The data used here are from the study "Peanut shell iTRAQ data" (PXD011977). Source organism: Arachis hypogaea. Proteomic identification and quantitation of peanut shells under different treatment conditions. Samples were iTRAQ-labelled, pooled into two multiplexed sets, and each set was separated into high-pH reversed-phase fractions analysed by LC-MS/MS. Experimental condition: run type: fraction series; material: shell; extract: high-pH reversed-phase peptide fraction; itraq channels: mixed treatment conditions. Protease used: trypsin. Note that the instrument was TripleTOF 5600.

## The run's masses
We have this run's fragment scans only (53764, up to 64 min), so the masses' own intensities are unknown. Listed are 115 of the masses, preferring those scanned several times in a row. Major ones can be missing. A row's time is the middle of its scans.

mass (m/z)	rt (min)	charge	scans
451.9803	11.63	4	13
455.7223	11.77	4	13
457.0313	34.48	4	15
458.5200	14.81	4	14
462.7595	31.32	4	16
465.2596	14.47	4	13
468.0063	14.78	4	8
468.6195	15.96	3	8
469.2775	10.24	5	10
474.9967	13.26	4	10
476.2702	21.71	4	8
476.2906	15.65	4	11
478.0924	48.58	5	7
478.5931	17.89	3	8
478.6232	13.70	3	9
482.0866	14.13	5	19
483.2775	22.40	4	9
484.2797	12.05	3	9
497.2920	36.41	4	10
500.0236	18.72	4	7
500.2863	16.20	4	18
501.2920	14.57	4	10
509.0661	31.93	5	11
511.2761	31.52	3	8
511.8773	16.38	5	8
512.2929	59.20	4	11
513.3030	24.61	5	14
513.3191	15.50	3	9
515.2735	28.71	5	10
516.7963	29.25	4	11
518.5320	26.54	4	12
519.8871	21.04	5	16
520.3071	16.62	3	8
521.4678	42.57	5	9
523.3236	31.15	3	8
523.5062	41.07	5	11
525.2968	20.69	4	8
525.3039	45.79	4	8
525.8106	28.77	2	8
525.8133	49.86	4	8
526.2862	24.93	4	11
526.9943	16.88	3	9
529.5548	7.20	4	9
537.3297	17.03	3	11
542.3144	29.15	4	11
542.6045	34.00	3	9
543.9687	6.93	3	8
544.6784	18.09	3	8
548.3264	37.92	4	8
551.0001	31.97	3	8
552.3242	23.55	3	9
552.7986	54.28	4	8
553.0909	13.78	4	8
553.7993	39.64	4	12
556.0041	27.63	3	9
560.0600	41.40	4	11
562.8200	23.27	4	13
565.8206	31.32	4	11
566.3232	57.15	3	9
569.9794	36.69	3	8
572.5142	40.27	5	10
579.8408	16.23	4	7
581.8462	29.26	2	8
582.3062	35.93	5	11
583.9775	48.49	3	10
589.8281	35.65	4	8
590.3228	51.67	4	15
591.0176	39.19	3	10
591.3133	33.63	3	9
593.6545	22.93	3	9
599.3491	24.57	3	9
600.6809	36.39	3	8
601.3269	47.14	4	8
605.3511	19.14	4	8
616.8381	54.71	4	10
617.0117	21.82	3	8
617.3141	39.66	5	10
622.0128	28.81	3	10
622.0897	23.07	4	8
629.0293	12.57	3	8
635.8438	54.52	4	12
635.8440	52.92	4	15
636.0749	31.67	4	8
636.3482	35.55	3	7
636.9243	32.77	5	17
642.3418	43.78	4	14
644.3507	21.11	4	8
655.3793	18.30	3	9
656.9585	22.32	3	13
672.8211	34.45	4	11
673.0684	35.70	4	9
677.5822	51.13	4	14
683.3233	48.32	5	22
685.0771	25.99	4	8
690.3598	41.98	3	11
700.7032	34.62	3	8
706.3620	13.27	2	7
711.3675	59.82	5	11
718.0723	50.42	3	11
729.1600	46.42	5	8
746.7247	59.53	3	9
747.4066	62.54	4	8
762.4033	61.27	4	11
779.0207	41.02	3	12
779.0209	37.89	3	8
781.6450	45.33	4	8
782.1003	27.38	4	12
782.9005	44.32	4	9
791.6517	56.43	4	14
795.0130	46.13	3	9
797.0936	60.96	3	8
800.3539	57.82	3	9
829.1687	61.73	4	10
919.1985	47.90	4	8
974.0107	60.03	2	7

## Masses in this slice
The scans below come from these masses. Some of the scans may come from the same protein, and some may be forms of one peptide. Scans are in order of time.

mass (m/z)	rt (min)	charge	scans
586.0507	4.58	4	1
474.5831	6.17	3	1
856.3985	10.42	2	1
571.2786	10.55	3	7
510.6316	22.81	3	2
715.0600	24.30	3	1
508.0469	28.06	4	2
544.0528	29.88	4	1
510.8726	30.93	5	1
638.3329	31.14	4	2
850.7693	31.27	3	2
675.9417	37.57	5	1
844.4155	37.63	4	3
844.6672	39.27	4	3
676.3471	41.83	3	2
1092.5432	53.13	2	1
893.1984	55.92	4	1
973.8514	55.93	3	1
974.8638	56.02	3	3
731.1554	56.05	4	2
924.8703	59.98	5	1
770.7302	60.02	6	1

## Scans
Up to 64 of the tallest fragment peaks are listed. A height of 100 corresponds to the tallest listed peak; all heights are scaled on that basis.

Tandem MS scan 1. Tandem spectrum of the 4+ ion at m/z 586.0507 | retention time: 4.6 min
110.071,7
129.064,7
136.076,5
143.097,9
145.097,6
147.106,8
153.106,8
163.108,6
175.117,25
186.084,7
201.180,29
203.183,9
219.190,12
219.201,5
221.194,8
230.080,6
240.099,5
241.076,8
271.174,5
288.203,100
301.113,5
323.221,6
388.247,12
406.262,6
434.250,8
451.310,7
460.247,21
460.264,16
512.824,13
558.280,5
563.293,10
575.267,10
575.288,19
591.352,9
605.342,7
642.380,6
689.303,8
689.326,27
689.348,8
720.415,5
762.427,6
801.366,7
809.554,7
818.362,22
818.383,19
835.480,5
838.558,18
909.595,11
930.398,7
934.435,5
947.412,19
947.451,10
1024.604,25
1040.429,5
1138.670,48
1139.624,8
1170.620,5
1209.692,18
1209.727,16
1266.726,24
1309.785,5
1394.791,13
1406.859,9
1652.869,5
Interpreted peaks: 175.117 is y1 | 288.203 is y2 | 460.247 is y4 | 575.288 is y5 | 689.326 is y6 | 818.362 is y7 | 947.412 is y8 | 406.262 is b1 | 838.558 is b2 | 909.595 is b3 | 512.824 is b4(2+) | 1138.670 is b5 | 1209.692 is b6 | 1266.726 is b7 | 1394.791 is b8 | 762.427 is b9(2+) | 1652.869 is b10 | 271.174 is y2-NH3 | 930.398 is y8-NH3 | 301.113 is ADN internal
Sequence: (itraq8)-TK(itraq8)ADNAGQEENDGDLR, confident, 99%

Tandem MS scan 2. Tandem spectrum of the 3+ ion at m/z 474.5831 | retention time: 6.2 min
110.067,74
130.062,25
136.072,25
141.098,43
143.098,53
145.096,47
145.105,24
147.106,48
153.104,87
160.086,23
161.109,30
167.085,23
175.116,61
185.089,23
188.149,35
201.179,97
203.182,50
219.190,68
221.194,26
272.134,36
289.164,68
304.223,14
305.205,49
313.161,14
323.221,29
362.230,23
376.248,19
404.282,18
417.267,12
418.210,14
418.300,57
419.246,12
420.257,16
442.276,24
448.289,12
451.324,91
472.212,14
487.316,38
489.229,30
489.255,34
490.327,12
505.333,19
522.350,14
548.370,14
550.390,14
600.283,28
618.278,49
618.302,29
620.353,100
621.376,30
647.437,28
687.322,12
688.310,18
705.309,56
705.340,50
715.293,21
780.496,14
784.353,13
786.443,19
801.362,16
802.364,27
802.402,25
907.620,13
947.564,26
Interpreted peaks: 175.116 is y1 | 289.164 is y2 | 418.210 is y3 | 618.278 is y5 | 705.309 is y6 | 802.364 is y7 | 418.300 is b1 | 505.333 is b2 | 620.353 is b3 | 272.134 is y2-NH3 | 472.212 is y4-NH3 | 600.283 is y5-H2O | 784.353 is y7-H2O | 487.316 is b2-H2O | 786.443 is b5-H2O
Sequence: (itraq8)-LSDPSEAENR, confident, 99%

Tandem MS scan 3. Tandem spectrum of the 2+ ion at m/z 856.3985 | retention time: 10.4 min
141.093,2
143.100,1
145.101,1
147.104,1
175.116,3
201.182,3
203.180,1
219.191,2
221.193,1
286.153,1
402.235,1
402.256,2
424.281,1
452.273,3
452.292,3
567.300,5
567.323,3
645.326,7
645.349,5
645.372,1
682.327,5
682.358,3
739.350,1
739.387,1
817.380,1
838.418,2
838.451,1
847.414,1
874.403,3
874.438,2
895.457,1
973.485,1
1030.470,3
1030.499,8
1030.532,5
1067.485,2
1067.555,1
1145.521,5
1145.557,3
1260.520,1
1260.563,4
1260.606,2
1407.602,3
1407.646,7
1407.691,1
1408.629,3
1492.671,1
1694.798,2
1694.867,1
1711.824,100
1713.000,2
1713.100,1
Interpreted peaks: 175.116 is y1 | 402.235 is y3 | 645.326 is y5 | 817.380 is y7 | 874.403 is y8 | 973.485 is y9 | 1030.499 is y10 | 1145.521 is y11 | 1260.563 is y12 | 452.273 is b1 | 567.300 is b2 | 682.327 is b3 | 739.350 is b4 | 838.418 is b5 | 895.457 is b6 | 1067.485 is b8 | 286.153 is y2-NH3 | 424.281 is a1 | 847.414 is parent-H2O(2+)
Sequence: (itraq8)-FDDGVGGDNEVQR, confident, 99%

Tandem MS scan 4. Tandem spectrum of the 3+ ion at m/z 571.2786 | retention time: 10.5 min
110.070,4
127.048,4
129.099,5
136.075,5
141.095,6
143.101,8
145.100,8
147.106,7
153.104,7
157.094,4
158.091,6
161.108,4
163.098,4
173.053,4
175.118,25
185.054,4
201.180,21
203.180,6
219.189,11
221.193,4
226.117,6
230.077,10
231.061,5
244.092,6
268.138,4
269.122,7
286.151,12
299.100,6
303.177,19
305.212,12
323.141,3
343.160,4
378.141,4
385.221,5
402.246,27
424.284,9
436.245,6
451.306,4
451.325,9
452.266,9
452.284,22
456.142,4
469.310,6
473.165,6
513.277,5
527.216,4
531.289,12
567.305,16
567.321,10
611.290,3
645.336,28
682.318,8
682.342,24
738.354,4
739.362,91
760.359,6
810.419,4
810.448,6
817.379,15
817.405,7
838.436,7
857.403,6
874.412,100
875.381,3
The same neutral mass as scan 3, at another charge and at about the same time. Shared peaks include scan 3's b2, b3, b4, b5, y1, y5, y7 and y8.
Interpreted peaks: 175.118 is y1 | 303.177 is y2 | 402.246 is y3 | 531.289 is y4 | 645.336 is y5 | 760.359 is y6 | 817.379 is y7 | 874.412 is y8 | 452.284 is b1 | 567.305 is b2 | 682.342 is b3 | 739.362 is b4 | 838.436 is b5 | 158.091 is y1-NH3 | 286.151 is y2-NH3 | 385.221 is y3-NH3 | 513.277 is y4-H2O | 424.284 is a1 | 230.077 is DN internal | 231.061 is DD internal | 244.092 is NE internal | 343.160 is NEV internal | 305.212 is tag ion
Sequence: (itraq8)-FDDGVGGDNEVQR, confident, 99%

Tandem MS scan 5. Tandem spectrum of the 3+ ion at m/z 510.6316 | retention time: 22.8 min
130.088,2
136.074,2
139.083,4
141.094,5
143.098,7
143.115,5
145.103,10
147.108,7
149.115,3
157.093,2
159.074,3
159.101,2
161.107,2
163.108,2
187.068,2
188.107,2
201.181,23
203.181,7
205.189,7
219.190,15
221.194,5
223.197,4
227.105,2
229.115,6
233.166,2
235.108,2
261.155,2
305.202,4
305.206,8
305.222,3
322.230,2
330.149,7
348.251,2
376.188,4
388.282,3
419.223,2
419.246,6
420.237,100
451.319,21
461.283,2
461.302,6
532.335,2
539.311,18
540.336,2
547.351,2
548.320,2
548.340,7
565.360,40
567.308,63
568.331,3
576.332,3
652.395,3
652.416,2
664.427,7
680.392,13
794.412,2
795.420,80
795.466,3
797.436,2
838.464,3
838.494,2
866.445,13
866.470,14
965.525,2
Interpreted peaks: 451.319 is y1 | 565.360 is y2 | 664.427 is y3 | 420.237 is b1 | 567.308 is b2 | 680.392 is b3 | 795.420 is b4 | 866.445 is b5 | 965.525 is b6 | 547.351 is y2-H2O | 548.340 is y2-NH3 | 539.311 is a2 | 652.395 is a3 | 838.464 is a5 | 376.188 is FLD internal
Sequence: (itraq8)-DFLDAVNK(itraq8), confident, 99%

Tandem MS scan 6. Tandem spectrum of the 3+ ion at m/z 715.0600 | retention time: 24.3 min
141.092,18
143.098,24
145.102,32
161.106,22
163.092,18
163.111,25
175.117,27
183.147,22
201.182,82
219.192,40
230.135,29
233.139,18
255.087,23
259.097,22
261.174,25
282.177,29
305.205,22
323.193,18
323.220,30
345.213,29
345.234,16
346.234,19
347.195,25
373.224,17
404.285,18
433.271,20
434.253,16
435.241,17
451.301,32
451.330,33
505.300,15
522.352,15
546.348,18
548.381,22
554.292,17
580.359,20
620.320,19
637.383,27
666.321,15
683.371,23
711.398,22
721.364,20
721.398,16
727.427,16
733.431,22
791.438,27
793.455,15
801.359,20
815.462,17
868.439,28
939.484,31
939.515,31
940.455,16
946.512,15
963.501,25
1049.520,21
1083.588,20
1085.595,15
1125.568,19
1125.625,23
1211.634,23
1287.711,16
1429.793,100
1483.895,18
Interpreted peaks: 434.253 is b1 | 505.300 is b2 | 620.320 is b3 | 721.364 is b4 | 868.439 is b5 | 939.484 is b6
Sequence: (itraq8)-EADTFAPLAATNSVK(itraq8), possible, 45% / another sequence or form, possible, 55%

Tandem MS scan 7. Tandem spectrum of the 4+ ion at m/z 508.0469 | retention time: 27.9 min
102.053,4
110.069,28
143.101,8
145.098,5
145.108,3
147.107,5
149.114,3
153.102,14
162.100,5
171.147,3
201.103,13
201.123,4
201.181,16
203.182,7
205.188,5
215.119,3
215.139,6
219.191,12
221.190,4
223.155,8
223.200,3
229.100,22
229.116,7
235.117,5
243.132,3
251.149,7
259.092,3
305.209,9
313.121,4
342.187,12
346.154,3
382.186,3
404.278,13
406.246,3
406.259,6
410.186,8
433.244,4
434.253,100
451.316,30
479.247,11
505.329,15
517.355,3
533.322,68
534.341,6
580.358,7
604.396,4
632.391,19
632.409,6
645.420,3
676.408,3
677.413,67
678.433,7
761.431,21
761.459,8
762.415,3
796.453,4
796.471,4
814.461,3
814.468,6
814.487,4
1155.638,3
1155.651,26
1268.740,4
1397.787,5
Interpreted peaks: 451.316 is y1 | 580.358 is y2 | 677.413 is y3 | 814.468 is y4 | 1155.651 is y7 | 1268.740 is y8 | 1397.787 is y9 | 434.253 is b1 | 533.322 is b2 | 632.391 is b3 | 761.431 is b4 | 796.453 is y4-H2O | 406.259 is a1 | 505.329 is a2 | 604.396 is a3 | 201.123 is VE-CO internal | 215.139 is EL-CO internal | 223.155 is LH-CO internal | 229.100 is PM internal | 229.116 is VE internal | 235.117 is HP internal | 243.132 is EL internal | 251.149 is LH internal | 342.187 is LPM internal | 102.053 is imm(E) | 110.069 is imm(H) | 305.209 is tag ion
Sequence: (itraq8)-EVVELPMLHPEK(itraq8), confident, 99%

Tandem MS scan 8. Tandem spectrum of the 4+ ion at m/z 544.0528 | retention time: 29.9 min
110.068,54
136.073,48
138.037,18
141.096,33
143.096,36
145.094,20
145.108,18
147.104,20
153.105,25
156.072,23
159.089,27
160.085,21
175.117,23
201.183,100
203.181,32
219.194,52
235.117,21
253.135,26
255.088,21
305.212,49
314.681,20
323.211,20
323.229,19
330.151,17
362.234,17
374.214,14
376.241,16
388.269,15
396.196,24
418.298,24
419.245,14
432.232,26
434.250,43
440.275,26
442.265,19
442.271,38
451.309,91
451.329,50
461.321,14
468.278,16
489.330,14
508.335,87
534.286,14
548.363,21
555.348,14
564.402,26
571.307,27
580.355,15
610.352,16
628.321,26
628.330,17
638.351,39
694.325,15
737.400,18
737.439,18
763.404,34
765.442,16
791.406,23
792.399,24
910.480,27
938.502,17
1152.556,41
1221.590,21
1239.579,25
Interpreted peaks: 451.309 is y1 | 508.335 is y2 | 434.250 is b1 | 571.307 is b2 | 628.330 is b3 | 396.196 is b4(2+) | 1152.556 is b7 | 1239.579 is b8 | 1221.590 is b8-H2O | 110.068 is imm(H) | 136.073 is imm(Y) | 305.212 is tag ion
Sequence: (itraq8)-EHGYFVDSIEAIGK(itraq8), confident, 99%

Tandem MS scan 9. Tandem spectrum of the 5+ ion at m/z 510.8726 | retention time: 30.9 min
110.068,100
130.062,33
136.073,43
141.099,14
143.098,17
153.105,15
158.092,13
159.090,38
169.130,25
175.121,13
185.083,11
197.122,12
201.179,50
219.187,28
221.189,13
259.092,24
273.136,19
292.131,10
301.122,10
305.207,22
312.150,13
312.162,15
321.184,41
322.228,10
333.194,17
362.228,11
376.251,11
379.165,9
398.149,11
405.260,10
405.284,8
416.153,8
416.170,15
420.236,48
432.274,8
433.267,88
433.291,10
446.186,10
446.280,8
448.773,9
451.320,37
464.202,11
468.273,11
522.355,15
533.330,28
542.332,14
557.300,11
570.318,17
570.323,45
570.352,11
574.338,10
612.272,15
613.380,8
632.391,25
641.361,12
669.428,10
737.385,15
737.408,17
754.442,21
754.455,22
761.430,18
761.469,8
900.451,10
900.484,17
Interpreted peaks: 175.121 is y1 | 333.194 is y3 | 446.280 is y4 | 574.338 is y5 | 737.385 is y6 | 900.451 is y7 | 433.267 is b1 | 570.323 is b2 | 641.361 is b3 | 321.184 is b3(2+) | 754.455 is b4 | 158.092 is y1-NH3 | 557.300 is y5-NH3 | 737.408 is b4-NH3 | 405.284 is a1 | 542.332 is a2 | 613.380 is a3 | 416.153 is DYH internal | 612.272 is PVDYH internal | 110.068 is imm(H) | 136.073 is imm(Y) | 159.090 is imm(W)
Sequence: (itraq8)-QHALWVPVDYHYYQIASR, confident, 99%

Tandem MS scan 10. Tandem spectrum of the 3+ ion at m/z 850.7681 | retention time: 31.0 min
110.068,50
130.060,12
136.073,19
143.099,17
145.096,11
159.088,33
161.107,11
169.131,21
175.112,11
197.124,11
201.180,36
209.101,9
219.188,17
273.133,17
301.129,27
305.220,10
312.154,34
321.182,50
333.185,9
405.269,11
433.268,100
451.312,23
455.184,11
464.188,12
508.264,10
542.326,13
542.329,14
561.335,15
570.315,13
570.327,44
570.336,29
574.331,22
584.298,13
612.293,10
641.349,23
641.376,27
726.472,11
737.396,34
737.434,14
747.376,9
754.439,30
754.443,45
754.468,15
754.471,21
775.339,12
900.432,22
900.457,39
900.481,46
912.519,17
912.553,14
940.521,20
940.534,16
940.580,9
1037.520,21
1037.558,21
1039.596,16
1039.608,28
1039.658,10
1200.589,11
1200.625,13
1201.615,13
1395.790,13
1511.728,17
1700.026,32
The same neutral mass as scan 9, in a different charge state and at about the same time. Shared peaks include that scan's b2, b3, b3(2+), b4, y3, y5, y6 and y7.
Interpreted peaks: 333.185 is y3 | 574.331 is y5 | 737.396 is y6 | 900.457 is y7 | 1037.520 is y8 | 1200.589 is y9 | 1511.728 is y12 | 433.268 is b1 | 570.327 is b2 | 641.376 is b3 | 321.182 is b3(2+) | 754.443 is b4 | 940.534 is b5 | 1039.596 is b6 | 747.376 is y12-H2O(2+) | 737.434 is b4-NH3 | 405.269 is a1 | 542.329 is a2 | 312.154 is PVD internal | 508.264 is HALW internal | 775.339 is PVDYHY internal | 136.073 is imm(Y)
Sequence: (itraq8)-QHALWVPVDYHYYQIASR, confident, 99%

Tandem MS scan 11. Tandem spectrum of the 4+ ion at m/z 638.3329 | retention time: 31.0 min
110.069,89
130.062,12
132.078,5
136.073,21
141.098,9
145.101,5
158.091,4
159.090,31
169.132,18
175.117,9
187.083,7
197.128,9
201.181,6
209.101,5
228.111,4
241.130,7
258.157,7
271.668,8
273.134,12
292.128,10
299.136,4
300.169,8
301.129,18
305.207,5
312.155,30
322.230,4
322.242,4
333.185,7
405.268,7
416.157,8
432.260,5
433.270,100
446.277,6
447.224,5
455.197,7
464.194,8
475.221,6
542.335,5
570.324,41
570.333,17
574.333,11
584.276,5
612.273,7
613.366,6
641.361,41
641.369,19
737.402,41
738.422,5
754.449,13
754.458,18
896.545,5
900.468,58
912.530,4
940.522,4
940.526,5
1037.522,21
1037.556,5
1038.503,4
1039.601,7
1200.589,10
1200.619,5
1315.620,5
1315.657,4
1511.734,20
The same neutral mass as scan 10, in a different charge state and at about the same time. The peaks in common include scan 10's b6, y3, y5, y6, y7, y8, y9 and y12.
Interpreted peaks: 175.117 is y1 | 333.185 is y3 | 446.277 is y4 | 574.333 is y5 | 737.402 is y6 | 900.468 is y7 | 1037.522 is y8 | 1200.589 is y9 | 1315.620 is y10 | 1511.734 is y12 | 433.270 is b1 | 570.333 is b2 | 641.369 is b3 | 754.449 is b4 | 940.526 is b5 | 1039.601 is b6 | 158.091 is y1-NH3 | 542.335 is a2 | 613.366 is a3 | 197.128 is VP internal | 273.134 is YH-CO internal | 292.128 is YQ internal | 300.169 is LW internal | 301.129 is YH internal | 312.155 is PVD internal | 416.157 is DYH internal | 455.197 is YYQ internal | 464.194 is YHY internal | 475.221 is PVDY internal | 110.069 is imm(H) | 136.073 is imm(Y) | 159.090 is imm(W)
Sequence: (itraq8)-QHALWVPVDYHYYQIASR, confident, 99%

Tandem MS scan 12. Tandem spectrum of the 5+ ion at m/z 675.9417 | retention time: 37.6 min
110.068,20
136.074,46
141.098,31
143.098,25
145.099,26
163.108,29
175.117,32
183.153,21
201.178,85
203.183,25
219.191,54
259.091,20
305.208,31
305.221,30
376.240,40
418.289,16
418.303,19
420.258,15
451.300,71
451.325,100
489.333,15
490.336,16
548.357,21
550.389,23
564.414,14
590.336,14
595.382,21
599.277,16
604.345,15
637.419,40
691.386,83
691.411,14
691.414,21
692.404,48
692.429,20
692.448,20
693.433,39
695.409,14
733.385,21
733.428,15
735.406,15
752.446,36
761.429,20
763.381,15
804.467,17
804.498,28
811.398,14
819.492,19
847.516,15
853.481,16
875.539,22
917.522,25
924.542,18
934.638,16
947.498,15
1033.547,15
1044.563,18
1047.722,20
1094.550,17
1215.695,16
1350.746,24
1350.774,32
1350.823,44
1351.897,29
Interpreted peaks: 451.325 is y1 | 550.389 is y2 | 637.419 is y3 | 752.446 is y4 | 853.481 is y5 | 924.542 is y6 | 489.333 is b2 | 691.386 is b4 | 804.467 is b5 | 735.406 is y4-NH3
Sequence: (itraq8)-ALSDLAGGGSSDSNEADTFAPLAATN(deam)SVK(itraq8), probable, 90%

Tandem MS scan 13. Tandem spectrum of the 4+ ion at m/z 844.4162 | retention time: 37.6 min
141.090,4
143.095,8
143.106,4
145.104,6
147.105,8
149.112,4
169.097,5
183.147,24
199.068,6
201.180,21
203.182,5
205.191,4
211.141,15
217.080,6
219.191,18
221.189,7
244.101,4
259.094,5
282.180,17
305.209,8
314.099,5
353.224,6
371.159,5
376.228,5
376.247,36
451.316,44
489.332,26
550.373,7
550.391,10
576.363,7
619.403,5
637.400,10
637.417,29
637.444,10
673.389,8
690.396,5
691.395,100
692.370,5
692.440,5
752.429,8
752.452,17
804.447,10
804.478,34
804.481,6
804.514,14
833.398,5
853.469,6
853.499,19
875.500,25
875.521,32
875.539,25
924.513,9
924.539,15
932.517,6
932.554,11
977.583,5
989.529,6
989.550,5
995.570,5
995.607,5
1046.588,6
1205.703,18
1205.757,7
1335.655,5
Relative to scan 12, the neutral mass is about 1.04 Da lighter. Recurring here: that scan's b2, b4, b5, y1, y2 and y3.
Interpreted peaks: 451.316 is y1 | 550.391 is y2 | 637.417 is y3 | 376.228 is y4(2+) | 376.247 is b1 | 489.332 is b2 | 576.363 is b3 | 691.395 is b4 | 804.478 is b5 | 875.521 is b6 | 932.517 is b7 | 989.550 is b8 | 1046.588 is b9 | 1335.655 is b12 | 619.403 is y3-H2O | 673.389 is b4-H2O | 169.097 is AP internal | 217.080 is DT internal | 282.180 is APL internal | 305.209 is tag ion
Sequence: (itraq8)-ALSDLAGGGSSDSNEADTFAPLAATNSVK(itraq8), confident, 99%

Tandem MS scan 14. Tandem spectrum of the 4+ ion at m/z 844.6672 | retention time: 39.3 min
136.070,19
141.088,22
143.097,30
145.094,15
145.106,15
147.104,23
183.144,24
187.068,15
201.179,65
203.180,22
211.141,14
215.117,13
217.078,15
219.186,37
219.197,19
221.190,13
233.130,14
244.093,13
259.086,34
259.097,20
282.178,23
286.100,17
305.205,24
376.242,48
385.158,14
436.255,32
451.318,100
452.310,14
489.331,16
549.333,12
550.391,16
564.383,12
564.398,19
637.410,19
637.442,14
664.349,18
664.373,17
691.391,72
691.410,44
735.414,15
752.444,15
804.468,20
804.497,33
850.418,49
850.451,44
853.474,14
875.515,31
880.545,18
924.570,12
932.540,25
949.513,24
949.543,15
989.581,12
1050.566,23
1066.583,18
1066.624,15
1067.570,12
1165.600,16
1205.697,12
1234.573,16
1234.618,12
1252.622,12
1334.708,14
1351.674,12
Same neutral mass as scan 12, at another charge, but 2 min later. The peaks in common include that scan's b2, b4, b5, y1, y2, y3 and y4.
Interpreted peaks: 451.318 is y1 | 550.391 is y2 | 637.410 is y3 | 752.444 is y4 | 1205.697 is y9 | 376.242 is b1 | 489.331 is b2 | 691.391 is b4 | 804.468 is b5 | 875.515 is b6 | 932.540 is b7 | 735.414 is y4-NH3
Sequence: (itraq8)-ALSDLAGGGSSDSNEADTFAPLAATN(deam)SVK(itraq8), probable, 90%

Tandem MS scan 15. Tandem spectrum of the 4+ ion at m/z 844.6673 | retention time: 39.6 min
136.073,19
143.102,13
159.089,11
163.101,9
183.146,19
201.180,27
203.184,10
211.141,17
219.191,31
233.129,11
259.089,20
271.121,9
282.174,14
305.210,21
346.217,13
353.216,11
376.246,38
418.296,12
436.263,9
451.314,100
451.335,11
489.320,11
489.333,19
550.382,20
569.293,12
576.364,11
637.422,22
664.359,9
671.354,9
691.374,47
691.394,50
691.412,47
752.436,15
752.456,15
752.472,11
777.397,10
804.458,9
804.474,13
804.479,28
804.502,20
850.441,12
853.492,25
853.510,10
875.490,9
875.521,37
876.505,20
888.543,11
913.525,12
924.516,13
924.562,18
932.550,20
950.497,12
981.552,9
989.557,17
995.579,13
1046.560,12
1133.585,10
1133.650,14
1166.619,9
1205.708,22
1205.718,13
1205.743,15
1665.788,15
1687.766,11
The same precursor as scan 14 and at about the same time. Recurring here: scan 14's b5, b6, b7, y1, y2, y3, y4 and y9.
Interpreted peaks: 451.314 is y1 | 550.382 is y2 | 637.422 is y3 | 752.436 is y4 | 853.492 is y5 | 924.516 is y6 | 995.579 is y7 | 1205.708 is y9 | 376.246 is b1 | 489.333 is b2 | 576.364 is b3 | 691.394 is b4 | 804.479 is b5 | 875.521 is b6 | 932.550 is b7 | 989.557 is b8 | 1046.560 is b9 | 1665.788 is b15 | 353.216 is APLA internal | 569.293 is PLAATN(deam) internal
Sequence: (itraq8)-ALSDLAGGGSSDSNEADTFAPLAATN(deam)SVK(itraq8), confident, 99%

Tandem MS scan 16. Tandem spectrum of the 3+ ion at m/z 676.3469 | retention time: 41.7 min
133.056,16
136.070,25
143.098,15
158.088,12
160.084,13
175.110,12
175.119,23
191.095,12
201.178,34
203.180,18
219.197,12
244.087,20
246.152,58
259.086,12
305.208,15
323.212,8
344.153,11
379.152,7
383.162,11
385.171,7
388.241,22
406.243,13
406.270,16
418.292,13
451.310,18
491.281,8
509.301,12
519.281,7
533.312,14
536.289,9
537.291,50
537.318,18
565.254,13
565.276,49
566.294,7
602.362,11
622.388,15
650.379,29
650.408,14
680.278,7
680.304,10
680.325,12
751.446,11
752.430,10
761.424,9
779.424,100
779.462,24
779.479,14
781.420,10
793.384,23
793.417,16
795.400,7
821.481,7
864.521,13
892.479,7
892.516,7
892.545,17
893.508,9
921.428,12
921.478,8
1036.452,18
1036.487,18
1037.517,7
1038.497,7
Interpreted peaks: 175.119 is y1 | 246.152 is y2 | 565.276 is y5 | 680.304 is y6 | 793.384 is y7 | 921.428 is y8 | 1036.487 is y9 | 537.291 is b2 | 650.379 is b3 | 779.424 is b4 | 892.516 is b5 | 344.153 is y3-NH3 | 680.325 is y12-H2O(2+) | 519.281 is b2-H2O | 761.424 is b4-H2O | 509.301 is a2 | 622.388 is a3 | 864.521 is a5
Sequence: (itraq8)-TMLEIVN(deam)QLDGFDAR, likely, 75% / (itraq8)-TMLEIVNQLDGFDAR as its M+1 isotope, unlikely, 15% / (itraq8)-TMLEIVNQ(deam)LDGFDAR, unlikely, 10%

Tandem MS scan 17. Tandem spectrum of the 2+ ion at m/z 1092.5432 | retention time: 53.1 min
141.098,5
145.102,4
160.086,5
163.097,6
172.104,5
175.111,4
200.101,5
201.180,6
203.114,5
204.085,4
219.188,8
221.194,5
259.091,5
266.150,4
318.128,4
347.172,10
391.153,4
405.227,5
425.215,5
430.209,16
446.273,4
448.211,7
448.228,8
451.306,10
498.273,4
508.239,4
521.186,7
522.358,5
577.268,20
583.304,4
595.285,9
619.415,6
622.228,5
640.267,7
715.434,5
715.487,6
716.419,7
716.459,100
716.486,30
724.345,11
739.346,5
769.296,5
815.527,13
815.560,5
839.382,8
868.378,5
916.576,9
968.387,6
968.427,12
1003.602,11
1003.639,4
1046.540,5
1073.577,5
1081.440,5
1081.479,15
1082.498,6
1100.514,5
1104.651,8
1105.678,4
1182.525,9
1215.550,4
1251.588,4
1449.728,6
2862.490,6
Interpreted peaks: 522.358 is y2 | 619.415 is y3 | 716.459 is y4 | 815.527 is y5 | 916.576 is y6 | 1003.602 is y7 | 1104.651 is y8 | 266.150 is PPA internal | 521.186 is FEDE internal
Sequence: (ac)-GVFTFEDEITSTVPPAK(itraq8), probable, 90%

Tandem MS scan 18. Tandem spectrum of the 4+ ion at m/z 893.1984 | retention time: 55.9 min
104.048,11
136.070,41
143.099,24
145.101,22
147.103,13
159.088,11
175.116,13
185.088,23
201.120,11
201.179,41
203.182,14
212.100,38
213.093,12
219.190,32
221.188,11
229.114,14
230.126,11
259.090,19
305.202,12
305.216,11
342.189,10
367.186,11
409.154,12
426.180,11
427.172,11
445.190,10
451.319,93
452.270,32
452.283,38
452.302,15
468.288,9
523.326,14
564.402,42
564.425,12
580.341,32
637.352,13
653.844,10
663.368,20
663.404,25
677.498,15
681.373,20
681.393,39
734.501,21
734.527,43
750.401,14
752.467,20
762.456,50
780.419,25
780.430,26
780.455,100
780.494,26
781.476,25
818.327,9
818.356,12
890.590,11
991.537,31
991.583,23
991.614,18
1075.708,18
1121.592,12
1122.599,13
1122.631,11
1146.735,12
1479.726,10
Interpreted peaks: 451.319 is y1 | 564.402 is y2 | 677.498 is y3 | 734.501 is y4 | 890.590 is y6 | 1146.735 is y9 | 452.283 is b1 | 523.326 is b2 | 580.341 is b3 | 681.393 is b4 | 780.455 is b5 | 991.537 is b7 | 1122.599 is b8 | 663.368 is b4-H2O | 762.456 is b5-H2O | 752.467 is a5
Sequence: (itraq8)-FAGTVPNMTTTGDIESMAMYAGQGVGLIK(itraq8) as its M+1 isotope, probable, 85% / another sequence or form, unlikely, 15%

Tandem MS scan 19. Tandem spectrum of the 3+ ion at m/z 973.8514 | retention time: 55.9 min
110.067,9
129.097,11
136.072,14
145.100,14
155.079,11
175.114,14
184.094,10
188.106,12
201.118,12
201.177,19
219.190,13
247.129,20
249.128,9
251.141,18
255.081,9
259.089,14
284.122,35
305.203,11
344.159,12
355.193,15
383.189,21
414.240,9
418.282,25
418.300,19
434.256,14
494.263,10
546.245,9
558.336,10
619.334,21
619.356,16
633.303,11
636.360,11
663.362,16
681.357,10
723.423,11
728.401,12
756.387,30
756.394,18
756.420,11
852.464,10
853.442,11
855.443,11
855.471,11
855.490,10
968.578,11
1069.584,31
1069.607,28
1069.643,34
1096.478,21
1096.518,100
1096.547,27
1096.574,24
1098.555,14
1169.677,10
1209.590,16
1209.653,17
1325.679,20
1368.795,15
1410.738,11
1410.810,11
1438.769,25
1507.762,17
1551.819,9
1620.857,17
Interpreted peaks: 558.336 is y5 | 1069.607 is y10 | 1368.795 is y13 | 434.256 is b1 | 619.334 is b4 | 756.394 is b5 | 855.471 is b6 | 1325.679 is b11 | 1438.769 is b12 | 1551.819 is b13 | 1620.857 is b14-H2O | 728.401 is a5
Sequence: (itraq8)-EAGGHVIGQDGLISLVPTVVDLVGNR, probable, 90%

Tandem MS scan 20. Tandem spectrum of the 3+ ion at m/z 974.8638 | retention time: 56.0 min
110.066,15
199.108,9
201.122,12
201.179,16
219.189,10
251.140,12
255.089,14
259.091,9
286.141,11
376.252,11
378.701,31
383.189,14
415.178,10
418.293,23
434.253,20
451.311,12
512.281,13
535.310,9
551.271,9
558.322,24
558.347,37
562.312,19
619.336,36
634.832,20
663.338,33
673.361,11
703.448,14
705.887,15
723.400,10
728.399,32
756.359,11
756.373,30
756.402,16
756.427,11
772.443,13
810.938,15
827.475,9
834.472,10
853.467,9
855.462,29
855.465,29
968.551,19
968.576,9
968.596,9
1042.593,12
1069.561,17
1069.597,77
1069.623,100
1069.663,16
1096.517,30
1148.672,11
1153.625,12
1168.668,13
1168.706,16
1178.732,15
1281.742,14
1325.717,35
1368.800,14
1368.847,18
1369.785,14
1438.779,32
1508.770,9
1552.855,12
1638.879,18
Interpreted peaks: 673.361 is y6 | 772.443 is y7 | 1069.597 is y10 | 535.310 is y10(2+) | 1168.668 is y11 | 1281.742 is y12 | 1368.800 is y13 | 434.253 is b1 | 562.312 is b3 | 619.336 is b4 | 756.402 is b5 | 378.701 is b5(2+) | 855.462 is b6 | 968.551 is b7 | 1153.625 is b9 | 634.832 is b10(2+) | 663.338 is b11(2+) | 1438.779 is b12 | 1638.879 is b14 | 810.938 is b14-H2O(2+) | 728.399 is a5 | 286.141 is DGL internal
Sequence: (itraq8)-EAGGHVIGQDGLISLVPTVVDLVGNR as its M+3 isotope, confident, 99%

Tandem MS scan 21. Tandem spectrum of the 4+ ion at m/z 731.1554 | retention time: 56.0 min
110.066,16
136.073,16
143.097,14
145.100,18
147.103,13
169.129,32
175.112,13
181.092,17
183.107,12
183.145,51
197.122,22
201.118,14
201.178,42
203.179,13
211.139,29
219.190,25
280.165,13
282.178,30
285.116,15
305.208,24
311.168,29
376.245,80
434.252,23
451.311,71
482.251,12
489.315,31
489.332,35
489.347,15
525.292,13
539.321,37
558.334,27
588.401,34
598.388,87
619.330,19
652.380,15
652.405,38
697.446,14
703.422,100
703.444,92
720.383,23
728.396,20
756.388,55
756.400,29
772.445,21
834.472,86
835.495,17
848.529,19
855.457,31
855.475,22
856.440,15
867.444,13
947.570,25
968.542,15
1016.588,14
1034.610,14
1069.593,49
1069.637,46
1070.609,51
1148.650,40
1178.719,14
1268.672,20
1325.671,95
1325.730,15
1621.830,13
Interpreted peaks: 558.334 is y5 | 1069.593 is y10 | 434.252 is b1 | 619.330 is b4 | 756.400 is b5 | 855.457 is b6 | 968.542 is b7 | 1325.671 is b11 | 1621.830 is b14-NH3 | 728.396 is a5
Sequence: (itraq8)-EAGGHVIGQDGLISLVPTVVDLVGNR as its M+2 isotope, likely, 80% / (itraq8)-EAGGHVIGQ(deam)DGLISLVPTVVDLVGNR as its M+1 isotope, unlikely, 5%
The 1 Da shift has two readings: isotope or deamidation.

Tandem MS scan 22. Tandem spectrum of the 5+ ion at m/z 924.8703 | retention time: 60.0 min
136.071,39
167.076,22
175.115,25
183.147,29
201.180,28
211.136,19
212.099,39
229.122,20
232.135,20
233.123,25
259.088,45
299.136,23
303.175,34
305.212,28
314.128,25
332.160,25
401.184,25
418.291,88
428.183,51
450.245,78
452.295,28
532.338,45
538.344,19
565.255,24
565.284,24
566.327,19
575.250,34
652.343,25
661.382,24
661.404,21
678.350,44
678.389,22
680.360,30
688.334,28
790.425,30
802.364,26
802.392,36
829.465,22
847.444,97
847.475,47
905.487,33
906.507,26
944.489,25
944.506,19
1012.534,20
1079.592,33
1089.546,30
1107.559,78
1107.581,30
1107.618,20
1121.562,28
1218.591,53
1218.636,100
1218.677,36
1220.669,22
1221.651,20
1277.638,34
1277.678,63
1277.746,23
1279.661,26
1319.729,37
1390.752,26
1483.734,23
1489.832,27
Interpreted peaks: 303.175 is y3 | 450.245 is y4 | 565.284 is y5 | 678.350 is y6 | 905.487 is y8 | 1121.562 is y10 | 1218.591 is y11 | 418.291 is b1 | 532.338 is b2 | 661.382 is b3 | 790.425 is b4 | 847.444 is b5 | 944.506 is b6 | 1107.559 is b7 | 1220.669 is b8 | 1277.678 is b9 | 1390.752 is b10 | 1489.832 is b11 | 1277.638 is y23-H2O(2+) | 1089.546 is b7-H2O | 299.136 is PNS internal | 332.160 is PAY internal | 566.327 is PLLQN internal | 575.250 is PNSFE internal | 688.334 is PNSFEL internal | 305.212 is tag ion
Sequence: (itraq8)-INEEGPYIGLVIPNSFELNPLLQNPAYTPSENIIDFAGR as its M+1 isotope, unlikely, 25% / (itraq8)-INEEGPYIGLVIPN(deam)SFELNPLLQNPAYTPSENIIDFAGR, unlikely, 20% / (itraq8)-INEEGPYIGLVIPNSFELN(deam)PLLQNPAYTPSENIIDFAGR, unlikely, 20% / (itraq8)-INEEGPYIGLVIPNSFELNPLLQN(deam)PAYTPSENIIDFAGR, unlikely, 20% / another sequence or form, unlikely, 15%
The 1 Da shift has two readings: isotope or deamidation.

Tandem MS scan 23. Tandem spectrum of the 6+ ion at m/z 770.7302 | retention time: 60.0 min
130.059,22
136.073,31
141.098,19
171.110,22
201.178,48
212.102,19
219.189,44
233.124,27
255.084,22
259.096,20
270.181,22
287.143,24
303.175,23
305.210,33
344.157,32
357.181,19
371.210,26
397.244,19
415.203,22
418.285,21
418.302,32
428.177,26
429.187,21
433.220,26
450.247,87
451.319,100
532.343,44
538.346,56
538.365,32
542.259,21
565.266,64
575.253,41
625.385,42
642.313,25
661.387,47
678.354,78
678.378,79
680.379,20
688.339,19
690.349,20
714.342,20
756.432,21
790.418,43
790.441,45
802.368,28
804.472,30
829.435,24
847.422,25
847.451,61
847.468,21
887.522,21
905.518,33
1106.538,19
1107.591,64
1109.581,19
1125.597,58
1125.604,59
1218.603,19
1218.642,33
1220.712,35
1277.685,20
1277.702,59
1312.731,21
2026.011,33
Interpreted peaks: 303.175 is y3 | 450.247 is y4 | 565.266 is y5 | 678.354 is y6 | 1218.603 is y11 | 418.302 is b1 | 532.343 is b2 | 661.387 is b3 | 790.418 is b4 | 847.451 is b5 | 1277.685 is b9 | 433.220 is y4-NH3 | 829.435 is b5-H2O | 270.181 is GLV internal | 357.181 is ELN internal | 428.177 is PSEN internal | 136.073 is imm(Y) | 305.210 is tag ion
Sequence: (itraq8)-INEEGPYIGLVIPNSFELNPLLQNPAYTPSENIIDFAGR, probable, 90%

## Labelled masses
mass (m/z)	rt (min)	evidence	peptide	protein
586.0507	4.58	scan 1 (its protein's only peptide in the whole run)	(itraq8)-TK(itraq8)ADNAGQEENDGDLR	Mesoderm development candidate 2 (A0A444ZLT5) (rests on one peptide)
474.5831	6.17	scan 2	(itraq8)-LSDPSEAENR	DJ-1/PfpI domain-containing protein (A0A445CI93)
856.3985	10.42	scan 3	(itraq8)-FDDGVGGDNEVQR	AAA+ ATPase domain-containing protein (A0A444YLN0)
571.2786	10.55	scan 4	(itraq8)-FDDGVGGDNEVQR	AAA+ ATPase domain-containing protein (A0A444YLN0)
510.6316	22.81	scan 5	(itraq8)-DFLDAVNK(itraq8)	AAA+ ATPase domain-containing protein (A0A444YLN0)
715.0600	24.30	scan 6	(itraq8)-EADTFAPLAATNSVK(itraq8) (only a guess)	Nucleoside phosphorylase domain-containing protein (A0A444X720), if the peptide is right
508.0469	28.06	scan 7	(itraq8)-EVVELPMLHPEK(itraq8)	AAA+ ATPase domain-containing protein (A0A444YLN0)
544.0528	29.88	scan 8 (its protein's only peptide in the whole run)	(itraq8)-EHGYFVDSIEAIGK(itraq8)	Methyltransferase (A0A445EU56) (rests on one peptide)
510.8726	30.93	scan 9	(itraq8)-QHALWVPVDYHYYQIASR	Nucleoside phosphorylase domain-containing protein (A0A444X720)
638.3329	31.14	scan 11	(itraq8)-QHALWVPVDYHYYQIASR	Nucleoside phosphorylase domain-containing protein (A0A444X720)
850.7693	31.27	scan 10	(itraq8)-QHALWVPVDYHYYQIASR	Nucleoside phosphorylase domain-containing protein (A0A444X720)
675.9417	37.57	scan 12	(itraq8)-ALSDLAGGGSSDSNEADTFAPLAATN(deam)SVK(itraq8)	Nucleoside phosphorylase domain-containing protein (A0A444X720)
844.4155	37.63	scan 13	(itraq8)-ALSDLAGGGSSDSNEADTFAPLAATNSVK(itraq8)	Nucleoside phosphorylase domain-containing protein (A0A444X720)
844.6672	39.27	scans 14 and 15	(itraq8)-ALSDLAGGGSSDSNEADTFAPLAATN(deam)SVK(itraq8)	Nucleoside phosphorylase domain-containing protein (A0A444X720)
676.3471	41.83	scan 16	(itraq8)-TMLEIVN(deam)QLDGFDAR (modification uncertain)	AAA+ ATPase domain-containing protein (A0A444YLN0)
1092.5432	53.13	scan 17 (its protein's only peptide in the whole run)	(ac)-GVFTFEDEITSTVPPAK(itraq8)	Ara h 8 allergen (Q6VT83) (rests on one peptide)
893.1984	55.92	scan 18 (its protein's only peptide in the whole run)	(itraq8)-FAGTVPNMTTTGDIESMAMYAGQGVGLIK(itraq8) as its M+1 isotope	Nitronate monooxygenase domain-containing protein (A0A444WZ35) (rests on one peptide)
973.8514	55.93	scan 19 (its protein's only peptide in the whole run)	(itraq8)-EAGGHVIGQDGLISLVPTVVDLVGNR	Nitronate monooxygenase domain-containing protein (A0A444WZ35) (rests on one peptide)
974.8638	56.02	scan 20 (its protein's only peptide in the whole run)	(itraq8)-EAGGHVIGQDGLISLVPTVVDLVGNR as its M+3 isotope	Nitronate monooxygenase domain-containing protein (A0A444WZ35) (rests on one peptide)
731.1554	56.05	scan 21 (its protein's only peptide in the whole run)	(itraq8)-EAGGHVIGQDGLISLVPTVVDLVGNR as its M+2 isotope (uncertain)	Nitronate monooxygenase domain-containing protein (A0A444WZ35) (rests on one peptide)
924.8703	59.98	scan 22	(itraq8)-INEEGPYIGLVIPNSFELNPLLQNPAYTPSENIIDFAGR as its M+1 isotope (uncertain)	Nucleoside phosphorylase domain-containing protein (A0A444X720)
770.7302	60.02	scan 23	(itraq8)-INEEGPYIGLVIPNSFELNPLLQNPAYTPSENIIDFAGR	Nucleoside phosphorylase domain-containing protein (A0A444X720)

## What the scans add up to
- Scans 3, 4, 5, 7 and 16: 4 peptides of AAA+ ATPase domain-containing protein (Ahy_B06g081658, A0A444YLN0). These scans cover residues 224-235, 320-347 and 443-450 of its 468 residues.
- Scans 9, 10, 11, 12, 13, 14, 15, 22 and 23: 3 peptides of Nucleoside phosphorylase domain-containing protein (Ahy_B10g104911, A0A444X720). These scans cover residues 41-79, 217-234 and 310-338 of its 357 residues. Scan 6 may belong here too.
- Scans 18, 19, 20 and 21: 2 peptides of Nitronate monooxygenase domain-containing protein (Ahy_B10g101241, A0A444WZ35). These scans cover residues 140-165 and 277-305 of its 330 residues.